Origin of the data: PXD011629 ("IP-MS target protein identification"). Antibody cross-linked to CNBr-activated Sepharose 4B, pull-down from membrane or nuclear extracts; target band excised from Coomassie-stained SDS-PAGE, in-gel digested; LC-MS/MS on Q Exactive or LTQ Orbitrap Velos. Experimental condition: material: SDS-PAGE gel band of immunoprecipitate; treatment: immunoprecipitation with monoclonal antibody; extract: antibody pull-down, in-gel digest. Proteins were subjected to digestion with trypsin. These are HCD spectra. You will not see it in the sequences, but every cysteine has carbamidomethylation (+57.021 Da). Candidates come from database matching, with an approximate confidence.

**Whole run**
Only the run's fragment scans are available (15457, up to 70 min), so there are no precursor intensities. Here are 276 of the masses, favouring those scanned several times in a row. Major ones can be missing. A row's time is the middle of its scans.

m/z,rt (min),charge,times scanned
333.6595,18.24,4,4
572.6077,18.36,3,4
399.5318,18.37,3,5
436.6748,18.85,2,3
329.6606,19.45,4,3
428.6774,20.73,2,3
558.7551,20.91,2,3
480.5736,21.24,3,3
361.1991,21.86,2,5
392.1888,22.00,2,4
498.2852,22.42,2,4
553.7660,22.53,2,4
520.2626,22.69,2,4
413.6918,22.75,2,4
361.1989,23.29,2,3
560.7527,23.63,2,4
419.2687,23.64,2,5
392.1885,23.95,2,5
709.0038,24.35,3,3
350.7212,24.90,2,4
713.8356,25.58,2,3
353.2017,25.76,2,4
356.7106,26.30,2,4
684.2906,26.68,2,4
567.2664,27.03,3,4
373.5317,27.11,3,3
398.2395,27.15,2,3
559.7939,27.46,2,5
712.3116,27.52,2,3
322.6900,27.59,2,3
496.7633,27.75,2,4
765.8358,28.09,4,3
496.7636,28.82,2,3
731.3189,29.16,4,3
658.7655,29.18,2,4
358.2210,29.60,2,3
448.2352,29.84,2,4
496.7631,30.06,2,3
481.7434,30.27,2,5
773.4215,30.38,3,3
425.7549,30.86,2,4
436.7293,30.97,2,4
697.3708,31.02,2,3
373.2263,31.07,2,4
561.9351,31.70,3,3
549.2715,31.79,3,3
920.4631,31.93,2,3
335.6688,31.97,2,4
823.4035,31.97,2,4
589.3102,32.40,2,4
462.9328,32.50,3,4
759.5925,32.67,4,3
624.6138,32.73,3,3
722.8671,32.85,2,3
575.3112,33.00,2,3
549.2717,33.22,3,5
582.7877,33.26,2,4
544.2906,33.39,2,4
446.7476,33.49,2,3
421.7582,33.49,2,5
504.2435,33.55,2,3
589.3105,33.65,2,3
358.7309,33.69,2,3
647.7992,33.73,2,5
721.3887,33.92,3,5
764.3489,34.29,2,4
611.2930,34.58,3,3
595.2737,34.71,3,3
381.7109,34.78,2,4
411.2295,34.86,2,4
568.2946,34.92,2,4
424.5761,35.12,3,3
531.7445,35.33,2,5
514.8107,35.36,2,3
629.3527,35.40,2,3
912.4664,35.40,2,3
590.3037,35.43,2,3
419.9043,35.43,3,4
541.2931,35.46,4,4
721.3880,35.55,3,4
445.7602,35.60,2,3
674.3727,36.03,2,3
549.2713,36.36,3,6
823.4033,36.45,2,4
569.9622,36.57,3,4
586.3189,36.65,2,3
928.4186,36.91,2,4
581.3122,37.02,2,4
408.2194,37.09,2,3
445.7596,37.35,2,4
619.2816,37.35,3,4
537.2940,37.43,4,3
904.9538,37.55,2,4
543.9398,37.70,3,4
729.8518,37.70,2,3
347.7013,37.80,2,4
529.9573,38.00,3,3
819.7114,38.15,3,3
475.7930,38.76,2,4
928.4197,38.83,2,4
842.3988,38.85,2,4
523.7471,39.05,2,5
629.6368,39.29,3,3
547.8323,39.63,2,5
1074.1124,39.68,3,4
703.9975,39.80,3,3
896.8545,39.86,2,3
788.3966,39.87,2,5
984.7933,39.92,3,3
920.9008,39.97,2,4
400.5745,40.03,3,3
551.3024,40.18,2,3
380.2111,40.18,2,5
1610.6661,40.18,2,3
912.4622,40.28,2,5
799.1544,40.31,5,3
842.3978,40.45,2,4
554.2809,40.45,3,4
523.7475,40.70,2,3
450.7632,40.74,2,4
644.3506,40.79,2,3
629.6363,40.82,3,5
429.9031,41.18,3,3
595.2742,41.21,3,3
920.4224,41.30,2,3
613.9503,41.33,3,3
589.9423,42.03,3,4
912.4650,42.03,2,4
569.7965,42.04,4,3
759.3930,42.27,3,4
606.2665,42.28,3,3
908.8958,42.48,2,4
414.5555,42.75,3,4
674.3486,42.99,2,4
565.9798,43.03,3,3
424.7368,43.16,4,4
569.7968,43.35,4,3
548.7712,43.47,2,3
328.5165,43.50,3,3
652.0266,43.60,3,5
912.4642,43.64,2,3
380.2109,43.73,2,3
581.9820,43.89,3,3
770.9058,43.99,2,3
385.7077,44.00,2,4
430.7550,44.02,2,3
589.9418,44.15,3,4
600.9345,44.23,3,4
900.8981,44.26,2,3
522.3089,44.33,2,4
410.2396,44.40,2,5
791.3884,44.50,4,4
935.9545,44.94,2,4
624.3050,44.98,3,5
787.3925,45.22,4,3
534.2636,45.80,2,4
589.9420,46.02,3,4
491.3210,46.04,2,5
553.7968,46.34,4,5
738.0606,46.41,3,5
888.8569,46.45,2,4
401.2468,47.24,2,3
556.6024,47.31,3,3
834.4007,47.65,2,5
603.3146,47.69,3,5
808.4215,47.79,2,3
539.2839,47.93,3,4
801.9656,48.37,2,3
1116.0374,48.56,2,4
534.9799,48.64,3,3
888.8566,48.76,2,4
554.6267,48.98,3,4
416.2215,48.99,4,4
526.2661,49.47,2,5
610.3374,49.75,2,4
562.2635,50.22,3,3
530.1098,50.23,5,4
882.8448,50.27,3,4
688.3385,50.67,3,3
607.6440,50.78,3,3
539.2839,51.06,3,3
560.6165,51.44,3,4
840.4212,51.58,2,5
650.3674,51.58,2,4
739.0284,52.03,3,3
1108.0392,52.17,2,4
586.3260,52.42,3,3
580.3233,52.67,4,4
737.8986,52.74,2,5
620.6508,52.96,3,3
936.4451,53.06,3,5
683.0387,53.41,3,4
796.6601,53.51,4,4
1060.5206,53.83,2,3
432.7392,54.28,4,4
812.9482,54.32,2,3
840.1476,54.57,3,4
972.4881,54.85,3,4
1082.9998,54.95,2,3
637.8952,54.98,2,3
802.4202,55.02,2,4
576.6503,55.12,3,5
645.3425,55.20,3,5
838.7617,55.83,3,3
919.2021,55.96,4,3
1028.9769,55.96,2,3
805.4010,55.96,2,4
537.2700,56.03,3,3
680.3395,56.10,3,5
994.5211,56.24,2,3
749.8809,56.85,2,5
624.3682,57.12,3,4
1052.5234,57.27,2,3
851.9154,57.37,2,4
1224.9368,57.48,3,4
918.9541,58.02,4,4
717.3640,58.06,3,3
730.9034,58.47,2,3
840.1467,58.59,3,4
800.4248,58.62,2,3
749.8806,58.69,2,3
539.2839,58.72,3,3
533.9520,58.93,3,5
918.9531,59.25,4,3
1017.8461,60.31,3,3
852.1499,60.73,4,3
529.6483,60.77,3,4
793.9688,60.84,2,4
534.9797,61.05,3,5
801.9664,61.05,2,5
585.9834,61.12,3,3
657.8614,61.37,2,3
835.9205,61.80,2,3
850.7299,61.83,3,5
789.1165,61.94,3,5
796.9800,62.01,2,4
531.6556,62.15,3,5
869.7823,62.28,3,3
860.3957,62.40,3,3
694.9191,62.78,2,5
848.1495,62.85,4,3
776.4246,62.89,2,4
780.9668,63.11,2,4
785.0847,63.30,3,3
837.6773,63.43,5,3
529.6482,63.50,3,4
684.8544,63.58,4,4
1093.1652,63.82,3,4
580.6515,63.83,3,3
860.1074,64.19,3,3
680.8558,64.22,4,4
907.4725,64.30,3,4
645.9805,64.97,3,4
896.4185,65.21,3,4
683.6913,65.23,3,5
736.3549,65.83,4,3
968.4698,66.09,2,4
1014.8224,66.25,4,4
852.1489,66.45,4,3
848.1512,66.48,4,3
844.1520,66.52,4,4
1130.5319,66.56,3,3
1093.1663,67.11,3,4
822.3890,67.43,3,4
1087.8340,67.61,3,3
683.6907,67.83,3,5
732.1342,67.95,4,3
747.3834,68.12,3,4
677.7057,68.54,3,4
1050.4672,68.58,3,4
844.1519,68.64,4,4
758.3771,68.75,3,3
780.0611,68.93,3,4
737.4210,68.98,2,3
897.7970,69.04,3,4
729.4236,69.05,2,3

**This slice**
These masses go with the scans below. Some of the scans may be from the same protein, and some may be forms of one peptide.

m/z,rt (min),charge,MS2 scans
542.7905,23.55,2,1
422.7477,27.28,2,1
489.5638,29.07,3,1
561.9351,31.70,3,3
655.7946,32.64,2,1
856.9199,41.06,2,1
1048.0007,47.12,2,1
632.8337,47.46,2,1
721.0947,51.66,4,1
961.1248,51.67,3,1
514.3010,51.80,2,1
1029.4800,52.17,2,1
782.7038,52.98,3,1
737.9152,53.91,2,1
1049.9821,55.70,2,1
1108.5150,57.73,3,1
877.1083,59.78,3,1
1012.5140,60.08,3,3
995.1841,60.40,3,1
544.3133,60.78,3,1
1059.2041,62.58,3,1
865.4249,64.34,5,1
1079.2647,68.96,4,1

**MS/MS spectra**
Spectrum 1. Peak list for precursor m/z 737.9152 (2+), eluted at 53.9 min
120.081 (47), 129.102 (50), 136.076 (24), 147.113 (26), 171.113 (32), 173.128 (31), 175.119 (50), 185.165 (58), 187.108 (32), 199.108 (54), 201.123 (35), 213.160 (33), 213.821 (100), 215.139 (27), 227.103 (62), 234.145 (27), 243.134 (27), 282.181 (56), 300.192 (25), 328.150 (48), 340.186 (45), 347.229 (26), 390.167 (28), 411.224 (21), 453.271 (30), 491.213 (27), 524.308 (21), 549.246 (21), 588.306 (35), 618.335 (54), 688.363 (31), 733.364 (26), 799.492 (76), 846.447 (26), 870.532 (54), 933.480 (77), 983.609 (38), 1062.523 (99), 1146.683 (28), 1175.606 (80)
Peptide call: none found
Part of the spectrum fits: VSILESLDKWER, charge 2, m/z 737.90; its peaks: y1 175.119, b2 187.108, b3 300.192, y4 618.335, y5 733.364, y6 846.447, y7 933.480, y8 1062.523, y9 1175.606

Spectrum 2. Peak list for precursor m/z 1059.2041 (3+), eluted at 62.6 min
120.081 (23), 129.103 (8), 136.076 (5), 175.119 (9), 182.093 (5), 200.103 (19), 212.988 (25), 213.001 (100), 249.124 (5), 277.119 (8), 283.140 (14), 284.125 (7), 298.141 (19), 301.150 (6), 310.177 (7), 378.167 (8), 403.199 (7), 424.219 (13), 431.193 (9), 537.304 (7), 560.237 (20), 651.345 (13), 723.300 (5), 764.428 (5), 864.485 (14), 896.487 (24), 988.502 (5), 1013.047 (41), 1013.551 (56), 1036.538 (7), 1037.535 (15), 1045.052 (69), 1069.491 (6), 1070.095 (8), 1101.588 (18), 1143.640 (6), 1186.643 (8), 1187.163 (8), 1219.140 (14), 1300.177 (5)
Peptide call: QATFEYSFIPAEPM[Oxidation]GGRPFGLVINLNYK
Confidence: good, 90%
Also possible: nothing close
From: Translocon-associated protein subunit alpha (SSR1, P43307, Homo sapiens)
Marked peaks:
1045.052  y19++
1013.551  y19-CH4SO++ iso1
1013.047  y19-CH4SO++
896.487  y16++
120.081  immonium F
560.237  b5-NH3
298.141  int(PAE)
200.103  b2
1101.588  y20++
864.485  y16-CH4SO++
283.140  b3-H2O
651.345  y5
424.219  y3
431.193  b4-NH3
129.103  y1-H2O
378.167  int(TFE)
277.119  int(FE)
310.177  y2
1036.538  y19-NH3++
284.125  b3-NH3
537.304  y4
1069.491  b9-H2O
301.150  b3
1300.177  y23++
136.076  immonium Y
182.093  b2-H2O
764.428  y6
249.124  int(TF)
723.300  b6-NH3

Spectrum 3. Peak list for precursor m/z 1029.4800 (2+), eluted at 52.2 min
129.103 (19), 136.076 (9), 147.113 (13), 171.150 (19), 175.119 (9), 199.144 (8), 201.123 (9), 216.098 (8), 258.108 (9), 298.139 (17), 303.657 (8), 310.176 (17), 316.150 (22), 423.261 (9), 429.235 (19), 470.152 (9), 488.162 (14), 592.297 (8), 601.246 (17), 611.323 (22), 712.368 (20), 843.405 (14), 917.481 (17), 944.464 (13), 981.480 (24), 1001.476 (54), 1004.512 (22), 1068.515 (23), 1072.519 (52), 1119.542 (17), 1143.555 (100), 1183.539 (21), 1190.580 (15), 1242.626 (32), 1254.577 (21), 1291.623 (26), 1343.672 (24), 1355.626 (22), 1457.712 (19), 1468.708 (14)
Peptide call: GAEDDLNTVAAGTMTGMLYK
Confidence: firm, 99%
Also possible: nothing close
From: Mitochondrial import inner membrane translocase subunit Tim23 (TIMM23, O14925, Homo sapiens) (or a close relative)
Marked peaks:
1143.555  y11
1001.476  y9
1072.519  y10
1242.626  y12
1343.672  y13
611.323  y5
712.368  y6
1457.712  y14
129.103  y1-H2O
310.176  y2
601.246  b6
843.405  y7
488.162  b5
147.113  y1
944.464  y8
136.076  immonium Y
423.261  y3
201.123  int(TV)
258.108  b3
470.152  b5-H2O
216.098  int(NT)

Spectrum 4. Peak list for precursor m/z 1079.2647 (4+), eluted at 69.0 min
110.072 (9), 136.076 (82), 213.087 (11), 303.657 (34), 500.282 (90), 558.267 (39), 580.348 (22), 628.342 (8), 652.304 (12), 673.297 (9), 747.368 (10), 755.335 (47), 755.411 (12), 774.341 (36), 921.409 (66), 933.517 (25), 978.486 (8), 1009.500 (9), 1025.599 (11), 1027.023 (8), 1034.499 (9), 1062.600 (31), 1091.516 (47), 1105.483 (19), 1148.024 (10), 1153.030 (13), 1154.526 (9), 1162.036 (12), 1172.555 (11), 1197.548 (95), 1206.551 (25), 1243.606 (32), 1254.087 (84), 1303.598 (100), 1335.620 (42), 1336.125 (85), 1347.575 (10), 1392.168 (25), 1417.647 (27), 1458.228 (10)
Peptide call: no peptide assigned

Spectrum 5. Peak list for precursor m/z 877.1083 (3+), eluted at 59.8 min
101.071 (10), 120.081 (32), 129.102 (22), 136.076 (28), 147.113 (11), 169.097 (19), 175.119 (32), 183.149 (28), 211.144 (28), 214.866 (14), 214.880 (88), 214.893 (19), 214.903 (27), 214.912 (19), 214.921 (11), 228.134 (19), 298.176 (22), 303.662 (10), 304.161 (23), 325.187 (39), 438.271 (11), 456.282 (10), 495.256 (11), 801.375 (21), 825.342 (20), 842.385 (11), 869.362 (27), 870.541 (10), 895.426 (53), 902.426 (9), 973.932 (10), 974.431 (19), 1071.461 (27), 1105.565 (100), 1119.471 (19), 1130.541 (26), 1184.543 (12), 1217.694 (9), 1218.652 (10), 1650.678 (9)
Peptide call: LNNDDN[Deamidated]VDGLLVQLPLPEHIDER
Confidence: tentative, 40%
Also possible: LNN[Deamidated]DDNVDGLLVQLPLPEHIDER - tentative, 40%
From: Bifunctional methylenetetrahydrofolate dehydrogenase/cyclohydrolase, mitochondrial (MTHFD2, P13995, Homo sapiens), if the peptide is right
Marked peaks (best match):
1105.565  y9
895.426  y7
175.119  y1
1071.461  b10
304.161  y2
228.134  b2
1184.543  b11
438.271  int(VQLP)
1218.652  y10
101.071  immonium Q

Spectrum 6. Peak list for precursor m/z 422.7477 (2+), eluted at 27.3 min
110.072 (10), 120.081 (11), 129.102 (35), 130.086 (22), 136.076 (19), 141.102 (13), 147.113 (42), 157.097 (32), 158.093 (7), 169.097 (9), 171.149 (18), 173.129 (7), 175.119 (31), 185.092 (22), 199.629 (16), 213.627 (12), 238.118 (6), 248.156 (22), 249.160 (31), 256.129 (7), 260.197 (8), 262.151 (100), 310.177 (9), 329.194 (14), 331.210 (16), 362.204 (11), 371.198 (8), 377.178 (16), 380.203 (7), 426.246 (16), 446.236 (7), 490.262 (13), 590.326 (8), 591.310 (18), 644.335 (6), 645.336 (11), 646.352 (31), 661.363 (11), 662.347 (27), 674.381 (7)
Peptide call: VVTVDGVR
Confidence: firm, 99%
Also possible: nothing close
From: Ras-related protein Rab-37 (RAB37, Q96AX2, Homo sapiens)
Marked peaks:
646.352  y6
175.119  y1
171.149  a2
331.210  y3
446.236  y4
158.093  y1-NH3

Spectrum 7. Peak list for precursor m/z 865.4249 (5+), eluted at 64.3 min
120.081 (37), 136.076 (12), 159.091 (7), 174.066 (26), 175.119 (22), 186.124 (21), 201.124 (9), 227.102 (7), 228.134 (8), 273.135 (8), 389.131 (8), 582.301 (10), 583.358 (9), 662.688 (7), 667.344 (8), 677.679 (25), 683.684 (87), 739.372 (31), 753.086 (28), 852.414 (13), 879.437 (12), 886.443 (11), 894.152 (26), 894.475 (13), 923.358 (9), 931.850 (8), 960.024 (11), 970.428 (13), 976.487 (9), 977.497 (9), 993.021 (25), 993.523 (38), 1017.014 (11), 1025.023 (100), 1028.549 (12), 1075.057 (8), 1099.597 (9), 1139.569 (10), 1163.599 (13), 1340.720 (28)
Peptide call: unassigned

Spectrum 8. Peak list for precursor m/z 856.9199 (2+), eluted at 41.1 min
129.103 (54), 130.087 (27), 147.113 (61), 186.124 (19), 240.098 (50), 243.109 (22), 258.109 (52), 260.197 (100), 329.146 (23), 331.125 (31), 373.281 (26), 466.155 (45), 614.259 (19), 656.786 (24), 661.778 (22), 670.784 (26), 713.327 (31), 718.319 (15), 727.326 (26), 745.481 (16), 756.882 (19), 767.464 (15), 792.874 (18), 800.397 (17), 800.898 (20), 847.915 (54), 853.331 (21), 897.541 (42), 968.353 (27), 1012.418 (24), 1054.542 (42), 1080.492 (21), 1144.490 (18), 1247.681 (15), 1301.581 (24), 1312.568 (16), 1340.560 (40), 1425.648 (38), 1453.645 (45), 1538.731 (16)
Peptide call: LAFDM[Oxidation]ATNAACASLLK
Confidence: tentative, 45%
Also possible: nothing close
Marked peaks:
260.197  y2
147.113  y1
129.103  y1-H2O
847.915  precursor-H2O++
1453.645  b14
1340.560  b13
1425.648  a14
130.087  y1-NH3
373.281  y3
1312.568  a13

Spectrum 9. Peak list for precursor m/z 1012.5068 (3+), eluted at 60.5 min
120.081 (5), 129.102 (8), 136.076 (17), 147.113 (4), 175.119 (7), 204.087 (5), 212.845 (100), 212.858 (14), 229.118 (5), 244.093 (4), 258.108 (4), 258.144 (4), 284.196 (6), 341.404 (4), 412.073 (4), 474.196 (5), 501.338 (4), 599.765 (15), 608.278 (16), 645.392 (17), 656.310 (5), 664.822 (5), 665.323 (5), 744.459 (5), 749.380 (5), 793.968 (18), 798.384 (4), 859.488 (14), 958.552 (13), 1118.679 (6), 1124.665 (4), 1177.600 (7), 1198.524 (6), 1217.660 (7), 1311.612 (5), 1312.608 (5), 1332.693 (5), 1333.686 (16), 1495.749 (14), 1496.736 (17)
Peptide call: unknown

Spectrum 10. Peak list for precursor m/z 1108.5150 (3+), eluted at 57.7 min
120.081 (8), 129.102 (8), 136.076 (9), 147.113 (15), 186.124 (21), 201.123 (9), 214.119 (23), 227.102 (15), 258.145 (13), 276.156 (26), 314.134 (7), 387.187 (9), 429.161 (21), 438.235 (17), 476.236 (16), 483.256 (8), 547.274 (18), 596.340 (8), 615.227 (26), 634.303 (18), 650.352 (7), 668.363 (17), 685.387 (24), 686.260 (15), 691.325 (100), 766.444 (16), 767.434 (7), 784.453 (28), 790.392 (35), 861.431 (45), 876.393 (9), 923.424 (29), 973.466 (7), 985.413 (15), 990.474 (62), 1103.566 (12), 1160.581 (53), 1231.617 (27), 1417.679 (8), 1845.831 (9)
Peptide call: NVLSSLAVYAEDSEPESDGEAGIEAVGSAAEEK
Confidence: firm, 99%
Also possible: nothing close
From: SAP30-binding protein (SAP30BP, Q9UHR5, Homo sapiens)
Marked peaks:
691.325  y7
990.474  y10
1160.581  y12
861.431  y9
790.392  y8
923.424  y19++
784.453  b8
1231.617  y13
276.156  y2
615.227  int(PESDGE)
685.387  b7
214.119  b2
429.161  int(DSEP)
186.124  a2
547.274  y5
634.303  y6
668.363  b7-NH3
476.236  y4
766.444  b8-H2O
227.102  int(EP)
147.113  y1
258.145  y2-H2O
1103.566  y11
1845.831  y19
136.076  immonium Y
387.187  y3-H2O
201.123  int(LS)
1417.679  y15
129.102  y1-H2O
596.340  b6-H2O
483.256  b5-H2O
314.134  int(SEP)
767.434  b8-NH3

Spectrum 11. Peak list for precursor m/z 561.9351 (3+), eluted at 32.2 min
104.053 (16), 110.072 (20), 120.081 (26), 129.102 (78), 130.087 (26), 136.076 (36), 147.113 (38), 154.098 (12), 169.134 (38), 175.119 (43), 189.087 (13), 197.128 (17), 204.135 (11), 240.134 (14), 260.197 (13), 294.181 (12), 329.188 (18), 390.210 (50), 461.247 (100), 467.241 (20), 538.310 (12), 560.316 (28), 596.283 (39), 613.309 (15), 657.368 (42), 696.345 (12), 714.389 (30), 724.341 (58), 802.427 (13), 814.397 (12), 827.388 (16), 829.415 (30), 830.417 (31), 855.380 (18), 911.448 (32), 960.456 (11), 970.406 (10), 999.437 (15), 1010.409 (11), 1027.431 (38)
Peptide call: none found

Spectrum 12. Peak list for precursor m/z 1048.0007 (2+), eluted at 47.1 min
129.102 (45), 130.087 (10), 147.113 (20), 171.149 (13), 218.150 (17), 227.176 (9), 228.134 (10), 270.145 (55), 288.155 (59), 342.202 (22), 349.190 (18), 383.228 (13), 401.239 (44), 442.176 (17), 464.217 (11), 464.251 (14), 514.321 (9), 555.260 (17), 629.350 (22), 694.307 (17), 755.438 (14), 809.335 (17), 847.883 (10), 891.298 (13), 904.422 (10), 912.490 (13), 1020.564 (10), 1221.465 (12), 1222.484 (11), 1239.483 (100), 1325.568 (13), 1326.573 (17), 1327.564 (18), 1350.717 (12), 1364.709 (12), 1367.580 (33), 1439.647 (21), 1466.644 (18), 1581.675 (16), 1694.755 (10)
Peptide call: SSILLDVKPWDDETDM[Oxidation]SK
Confidence: good, 90%
Also possible: nothing close
From: Eukaryotic translation elongation factor 1 delta a (Guanine nucleotide exchange protein) isoform X1 (eef1da, A0A8M6Z1P2, Danio rerio)
Marked peaks:
1239.483  y10
288.155  b3
270.145  b3-H2O
129.102  y1-H2O
401.239  b4
1367.580  y11
629.350  b6
342.202  int(LLD)
147.113  y1
1466.644  y12
1581.675  y13
383.228  b4-H2O
1221.465  y10-H2O
904.422  y15++
1694.755  y14
130.087  y1-NH3
847.883  y14++
227.176  int(IL)
514.321  b5

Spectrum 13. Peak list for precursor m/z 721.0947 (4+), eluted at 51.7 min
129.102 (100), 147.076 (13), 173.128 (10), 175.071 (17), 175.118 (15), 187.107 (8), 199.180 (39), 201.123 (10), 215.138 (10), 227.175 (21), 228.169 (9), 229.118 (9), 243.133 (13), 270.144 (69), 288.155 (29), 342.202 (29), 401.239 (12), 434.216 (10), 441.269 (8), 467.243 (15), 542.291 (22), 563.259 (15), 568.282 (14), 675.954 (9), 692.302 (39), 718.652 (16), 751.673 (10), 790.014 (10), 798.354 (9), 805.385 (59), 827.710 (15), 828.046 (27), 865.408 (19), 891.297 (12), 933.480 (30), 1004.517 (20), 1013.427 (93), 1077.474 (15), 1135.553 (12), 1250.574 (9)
Against scan 12, this peptide measures about 786.36 Da heavier. Shared peaks include scan 12's b3 and b4. Shifted by that mass: that scan's y1 to 933.480 (y7 here).
Peptide call: SSILLDVKPWDDETDM[Oxidation]SKLEECVR
Confidence: firm, 99%
Also possible: nothing close
From: Eukaryotic translation elongation factor 1 delta a (Guanine nucleotide exchange protein) isoform X1 (eef1da, A0A8M6Z1P2, Danio rerio)
Marked peaks:
1013.427  y16++
270.144  b3-H2O
805.385  y6
199.180  int(IL-CO)
692.302  y5
933.480  y7
342.202  int(LLD)
288.155  b3
828.046  y20+++ iso1
227.175  int(IL)
865.408  y21+++
175.071  b2
718.652  y17+++
563.259  y4
175.118  y1
827.710  y20+++
1077.474  y17++
467.243  y7++
243.133  int(LE)
147.076  a2
401.239  b4
173.128  int(SI-CO)
434.216  y3
201.123  int(SI)
215.138  int(LE-CO)
790.014  y19+++
751.673  y18+++
229.118  int(LD)
228.169  int(VK)
675.954  y16+++
441.269  int(LLDV)

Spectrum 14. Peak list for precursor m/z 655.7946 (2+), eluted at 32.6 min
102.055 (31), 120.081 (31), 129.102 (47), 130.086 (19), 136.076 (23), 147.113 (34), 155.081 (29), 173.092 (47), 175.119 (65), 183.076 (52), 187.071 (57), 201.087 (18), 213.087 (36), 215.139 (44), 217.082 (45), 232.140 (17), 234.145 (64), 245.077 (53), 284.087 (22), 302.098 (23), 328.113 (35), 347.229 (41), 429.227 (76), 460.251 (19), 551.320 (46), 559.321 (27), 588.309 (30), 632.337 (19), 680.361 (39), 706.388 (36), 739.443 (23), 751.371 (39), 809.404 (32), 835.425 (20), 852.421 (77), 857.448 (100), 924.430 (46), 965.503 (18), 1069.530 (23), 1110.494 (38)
Peptide call: EAGEDEEGFLSK
Confidence: good, 90%
Also possible: nothing close
From: DnaJ homolog subfamily A member 3, mitochondrial (DNAJA3, Q96EY1, Homo sapiens)
Marked peaks:
234.145  y2
183.076  b2-H2O
129.102  y1-H2O
173.092  a2
551.320  y5
924.430  y8
347.229  y3
680.361  y6
1110.494  y10
147.113  y1
809.404  y7
102.055  a1
120.081  immonium F
302.098  int(GED)
284.087  int(GED-H2O)
130.086  y1-NH3
201.087  b2

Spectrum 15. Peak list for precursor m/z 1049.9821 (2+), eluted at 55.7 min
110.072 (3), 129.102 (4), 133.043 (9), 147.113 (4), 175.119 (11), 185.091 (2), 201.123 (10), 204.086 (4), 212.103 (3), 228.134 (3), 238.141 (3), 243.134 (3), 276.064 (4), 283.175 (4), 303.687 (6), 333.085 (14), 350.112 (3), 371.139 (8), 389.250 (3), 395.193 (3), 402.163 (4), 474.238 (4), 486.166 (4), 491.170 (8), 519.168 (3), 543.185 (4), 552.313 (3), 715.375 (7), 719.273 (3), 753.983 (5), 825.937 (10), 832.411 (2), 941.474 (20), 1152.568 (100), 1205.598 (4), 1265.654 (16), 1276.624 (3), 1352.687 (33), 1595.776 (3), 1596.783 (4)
Peptide call: EVCDGWSLPNPEYYTLR
Confidence: firm, 99%
Also possible: nothing close
From: Engulfment and cell motility protein 2 (ELMO2, Q96JJ3, Homo sapiens)
Marked peaks:
1152.568  y9
1352.687  y11
941.474  y7
1265.654  y10
333.085  int(CDG)
175.119  y1
201.123  a2
133.043  immonium C(cam)
371.139  b3-H2O
715.375  y5
276.064  int(CD)
1596.783  y13 iso1
543.185  b5-H2O
486.166  b4-H2O
1595.776  y13
552.313  y4
519.168  int(CDGW)
389.250  y3
212.103  int(PN)

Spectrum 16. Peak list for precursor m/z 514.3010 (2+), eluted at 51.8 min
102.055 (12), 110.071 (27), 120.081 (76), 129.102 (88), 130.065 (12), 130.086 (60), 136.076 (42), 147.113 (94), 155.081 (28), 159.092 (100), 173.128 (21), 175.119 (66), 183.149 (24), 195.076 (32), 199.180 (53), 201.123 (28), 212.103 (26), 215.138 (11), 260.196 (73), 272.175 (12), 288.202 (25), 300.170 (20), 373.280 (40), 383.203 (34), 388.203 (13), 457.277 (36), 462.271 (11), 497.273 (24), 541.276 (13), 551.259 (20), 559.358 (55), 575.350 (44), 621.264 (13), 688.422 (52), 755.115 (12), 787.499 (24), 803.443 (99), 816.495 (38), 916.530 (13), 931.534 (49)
Peptide call: NPGSLWILK
Confidence: firm, 99%
Also possible: nothing close
From: Sideroflexin-4 (SFXN4, Q6P4A7, Homo sapiens)
Marked peaks:
159.092  immonium W
147.113  y1
129.102  y1-H2O
260.196  y2
130.086  y1-NH3
559.358  y4
373.280  y3
816.495  y7
457.277  y8++
195.076  b2-NH3
212.103  b2
541.276  int(PGSLW)

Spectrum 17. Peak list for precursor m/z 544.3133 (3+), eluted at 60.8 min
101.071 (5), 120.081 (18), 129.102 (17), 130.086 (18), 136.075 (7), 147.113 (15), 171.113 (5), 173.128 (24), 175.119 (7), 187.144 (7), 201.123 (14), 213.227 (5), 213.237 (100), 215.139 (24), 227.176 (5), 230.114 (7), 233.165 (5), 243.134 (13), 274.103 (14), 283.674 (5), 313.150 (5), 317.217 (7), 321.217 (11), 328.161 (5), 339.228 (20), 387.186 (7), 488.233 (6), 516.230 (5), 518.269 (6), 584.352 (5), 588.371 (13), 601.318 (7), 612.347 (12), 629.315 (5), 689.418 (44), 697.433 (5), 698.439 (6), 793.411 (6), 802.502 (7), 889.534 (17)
Peptide call: IESEGLLSLTTQLVK
Confidence: firm, 99%
Also possible: nothing close
From: Small ribosomal subunit protein mS27 (MRPS27, Q92552, Homo sapiens)
Marked peaks:
689.418  y6
215.139  a2
130.086  y1-NH3
889.534  y8
129.102  y1-H2O
147.113  y1
274.103  int(SEG)
243.134  b2
588.371  y5
802.502  y7
601.318  a6
387.186  int(SEGL)
488.233  a5
101.071  immonium Q
516.230  b5
629.315  b6

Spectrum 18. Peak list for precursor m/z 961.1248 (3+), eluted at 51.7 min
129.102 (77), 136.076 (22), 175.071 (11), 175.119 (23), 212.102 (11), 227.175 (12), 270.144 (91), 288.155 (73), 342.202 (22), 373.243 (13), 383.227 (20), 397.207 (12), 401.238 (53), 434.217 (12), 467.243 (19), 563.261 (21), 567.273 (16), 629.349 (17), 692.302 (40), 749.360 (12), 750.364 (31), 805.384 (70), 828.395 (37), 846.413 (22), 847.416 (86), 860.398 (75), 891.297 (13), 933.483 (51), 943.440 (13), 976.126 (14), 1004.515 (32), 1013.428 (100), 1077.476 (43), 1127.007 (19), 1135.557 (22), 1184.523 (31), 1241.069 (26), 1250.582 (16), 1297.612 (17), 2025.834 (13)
Same neutral mass as scan 13, in a different charge state and at about the same time. The peaks in common include scan 13's y3, y4, y5, y6, y7, y7++, y16++ and y17++.
Peptide call: SSILLDVKPWDDETDM[Oxidation]SKLEECVR
Confidence: firm, 99%
Also possible: nothing close
From: Eukaryotic translation elongation factor 1 delta a (Guanine nucleotide exchange protein) isoform X1 (eef1da, A0A8M6Z1P2, Danio rerio)
Marked peaks:
1013.428  y16++
270.144  b3-H2O
288.155  b3
805.384  y6
401.238  b4
933.483  y7
1077.476  y17++
692.302  y5
1184.523  y19++
1241.069  y20++
175.119  y1
342.202  int(LLD)
563.261  y4
383.227  b4-H2O
467.243  y7++
1127.007  y18++
1297.612  y21++
629.349  b6
373.243  a4
2025.834  y16
434.217  y3
227.175  int(IL)
175.071  b2

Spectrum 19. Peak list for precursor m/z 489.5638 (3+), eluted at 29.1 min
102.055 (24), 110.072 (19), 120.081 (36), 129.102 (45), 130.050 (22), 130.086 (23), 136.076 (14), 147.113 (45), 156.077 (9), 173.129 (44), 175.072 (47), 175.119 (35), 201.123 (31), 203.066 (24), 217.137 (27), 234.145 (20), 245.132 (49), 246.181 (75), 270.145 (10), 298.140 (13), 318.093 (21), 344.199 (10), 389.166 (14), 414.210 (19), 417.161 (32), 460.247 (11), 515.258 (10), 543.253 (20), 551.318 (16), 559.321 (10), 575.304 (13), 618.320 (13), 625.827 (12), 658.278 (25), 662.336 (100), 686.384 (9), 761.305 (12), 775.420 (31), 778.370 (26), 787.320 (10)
Relative to scan 14, the neutral mass is about 156.09 Da heavier. The peaks in common include scan 14's y1, y2 and y5.
Peptide call: REAGEDEEGFLSK
Confidence: firm, 99%
Also possible: nothing close
From: DnaJ homolog subfamily A member 3, mitochondrial (DNAJA3, Q96EY1, Homo sapiens)
Marked peaks:
147.113  y1
129.102  y1-H2O
120.081  immonium F
658.278  b6
102.055  immonium E
130.086  y1-NH3
543.253  b5
234.145  y2
414.210  b4
551.318  y5
515.258  a5
787.320  b7

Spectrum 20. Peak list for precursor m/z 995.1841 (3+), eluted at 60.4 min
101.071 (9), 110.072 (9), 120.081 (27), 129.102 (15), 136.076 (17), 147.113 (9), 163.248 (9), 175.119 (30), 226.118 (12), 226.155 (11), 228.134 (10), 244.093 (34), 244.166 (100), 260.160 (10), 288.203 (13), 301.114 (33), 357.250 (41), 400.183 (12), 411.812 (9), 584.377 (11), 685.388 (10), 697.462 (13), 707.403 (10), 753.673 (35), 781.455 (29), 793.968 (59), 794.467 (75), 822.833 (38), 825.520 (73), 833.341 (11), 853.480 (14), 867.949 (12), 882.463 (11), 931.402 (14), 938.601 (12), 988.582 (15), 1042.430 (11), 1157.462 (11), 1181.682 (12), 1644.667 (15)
Peptide call: NEGVSSVLLGASNADQLM[Oxidation]ENIGAIQVLPK
Confidence: good, 90%
Also possible: nothing close
From: Voltage-gated potassium channel subunit beta-2 (KCNAB2, Q13303, Homo sapiens)
Marked peaks:
244.166  y2
825.520  y8
357.250  y3
244.093  b2
301.114  b3
129.102  y1-H2O
697.462  y6
1181.682  y11
938.601  y9
400.183  b4
882.463  b9-NH3
584.377  y5
226.155  y2-H2O
147.113  y1
101.071  immonium Q

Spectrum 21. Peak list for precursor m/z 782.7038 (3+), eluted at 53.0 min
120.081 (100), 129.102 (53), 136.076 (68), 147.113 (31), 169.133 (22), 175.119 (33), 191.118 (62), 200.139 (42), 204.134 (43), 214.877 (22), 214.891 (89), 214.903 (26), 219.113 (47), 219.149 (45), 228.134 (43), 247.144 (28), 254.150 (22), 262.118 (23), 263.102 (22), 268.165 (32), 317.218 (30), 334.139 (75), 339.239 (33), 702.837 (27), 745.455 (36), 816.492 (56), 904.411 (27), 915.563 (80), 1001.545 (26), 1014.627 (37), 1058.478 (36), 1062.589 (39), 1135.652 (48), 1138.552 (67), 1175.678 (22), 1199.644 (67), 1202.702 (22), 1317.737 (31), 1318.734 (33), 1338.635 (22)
Peptide call: AFDYFNLAANAGNSHAM[Oxidation]AFLGK
Confidence: good, 90%
Also possible: nothing close
From: Protein sel-1 homolog 1 (SEL1L, Q9UBV2, Homo sapiens)
Marked peaks:
120.081  immonium F
334.139  b3
136.076  immonium Y
191.118  a2
129.102  y1-H2O
219.113  b2
204.134  y2
268.165  y5++
147.113  y1
317.218  y3
702.837  y14++

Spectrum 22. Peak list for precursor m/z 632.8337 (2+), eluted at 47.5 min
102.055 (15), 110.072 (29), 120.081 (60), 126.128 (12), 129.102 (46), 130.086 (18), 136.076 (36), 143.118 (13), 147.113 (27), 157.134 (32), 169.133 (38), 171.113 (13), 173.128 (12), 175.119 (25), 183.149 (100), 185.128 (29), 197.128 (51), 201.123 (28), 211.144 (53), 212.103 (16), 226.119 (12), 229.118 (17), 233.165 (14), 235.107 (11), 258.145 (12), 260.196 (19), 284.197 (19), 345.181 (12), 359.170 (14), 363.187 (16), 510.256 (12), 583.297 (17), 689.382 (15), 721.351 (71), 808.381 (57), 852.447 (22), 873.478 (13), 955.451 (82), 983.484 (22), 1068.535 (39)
Peptide call: VPLFSPNFSEK
Confidence: firm, 99%
Also possible: nothing close
From: Zinc phosphodiesterase ELAC protein 2 (ELAC2, Q9BQ52, Homo sapiens)
Marked peaks:
183.149  int(PL-CO)
955.451  y8
721.351  y6
120.081  immonium F
808.381  y7
211.144  int(PL)
197.128  b2
129.102  y1-H2O
1068.535  y9
169.133  a2
147.113  y1
130.086  y1-NH3
583.297  y10++
212.103  int(PN)
363.187  y3
102.055  immonium E
359.170  int(PNF)
345.181  y3-H2O
510.256  y4
258.145  y2-H2O
235.107  int(FS)

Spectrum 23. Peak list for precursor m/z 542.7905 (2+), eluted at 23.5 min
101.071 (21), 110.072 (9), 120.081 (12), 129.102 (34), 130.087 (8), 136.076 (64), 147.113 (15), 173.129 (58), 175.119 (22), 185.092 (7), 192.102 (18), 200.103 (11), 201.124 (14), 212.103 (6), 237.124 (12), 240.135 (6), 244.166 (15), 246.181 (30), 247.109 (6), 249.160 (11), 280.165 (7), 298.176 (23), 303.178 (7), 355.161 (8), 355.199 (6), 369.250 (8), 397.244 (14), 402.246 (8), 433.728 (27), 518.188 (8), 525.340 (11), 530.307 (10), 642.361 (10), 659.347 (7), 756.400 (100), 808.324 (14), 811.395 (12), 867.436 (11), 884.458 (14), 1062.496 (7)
Peptide call: SIQPEQVQR
Confidence: firm, 99%
Also possible: nothing close
From: Proton-coupled zinc antiporter SLC30A9, mitochondrial (SLC30A9, Q6PML9, Homo sapiens)
Marked peaks:
756.400  y6
173.129  a2
433.728  y7-H2O++
175.119  y1
101.071  immonium Q
884.458  y7
201.124  b2
867.436  y7-NH3
530.307  y4
402.246  y3
355.161  int(QPE)
303.178  y2
659.347  y5

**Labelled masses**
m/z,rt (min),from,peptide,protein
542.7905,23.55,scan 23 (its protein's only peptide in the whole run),SIQPEQVQR,SLC30A9 (rests on one peptide)
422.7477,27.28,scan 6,VVTVDGVR,RAB37
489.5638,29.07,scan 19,REAGEDEEGFLSK,DNAJA3
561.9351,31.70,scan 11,not assigned,-
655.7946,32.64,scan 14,EAGEDEEGFLSK,DNAJA3
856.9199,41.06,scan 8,LAFDM[Oxidation]ATNAACASLLK (only a guess),-
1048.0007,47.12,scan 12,SSILLDVKPWDDETDM[Oxidation]SK,eef1da
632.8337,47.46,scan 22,VPLFSPNFSEK,ELAC2
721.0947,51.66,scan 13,SSILLDVKPWDDETDM[Oxidation]SKLEECVR,eef1da
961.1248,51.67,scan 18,SSILLDVKPWDDETDM[Oxidation]SKLEECVR,eef1da
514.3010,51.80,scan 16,NPGSLWILK,SFXN4
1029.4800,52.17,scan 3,GAEDDLNTVAAGTMTGMLYK,TIMM23 (or a close relative)
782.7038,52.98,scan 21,AFDYFNLAANAGNSHAM[Oxidation]AFLGK,SEL1L
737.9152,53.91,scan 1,not assigned,-
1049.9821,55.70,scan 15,EVCDGWSLPNPEYYTLR,ELMO2
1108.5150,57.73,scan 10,NVLSSLAVYAEDSEPESDGEAGIEAVGSAAEEK,SAP30BP
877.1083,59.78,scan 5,LNNDDN[Deamidated]VDGLLVQLPLPEHIDER (only a guess),"MTHFD2, if the peptide is right"
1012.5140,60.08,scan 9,not assigned,-
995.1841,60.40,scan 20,NEGVSSVLLGASNADQLM[Oxidation]ENIGAIQVLPK,KCNAB2
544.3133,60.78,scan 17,IESEGLLSLTTQLVK,MRPS27
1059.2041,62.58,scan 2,QATFEYSFIPAEPM[Oxidation]GGRPFGLVINLNYK,SSR1
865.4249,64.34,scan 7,not assigned,-
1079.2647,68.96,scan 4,not assigned,-

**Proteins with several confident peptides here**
- Scans 12, 13 and 18: 2 peptides of Eukaryotic translation elongation factor 1 delta a (Guanine nucleotide exchange protein) isoform X1 (eef1da, A0A8M6Z1P2, Danio rerio). These scans cover residues 378-401 of its 463 residues.
- Scans 14 and 19: 2 peptides of DnaJ homolog subfamily A member 3, mitochondrial (DNAJA3, Q96EY1, Homo sapiens). These scans cover residues 461-473 of its 480 residues.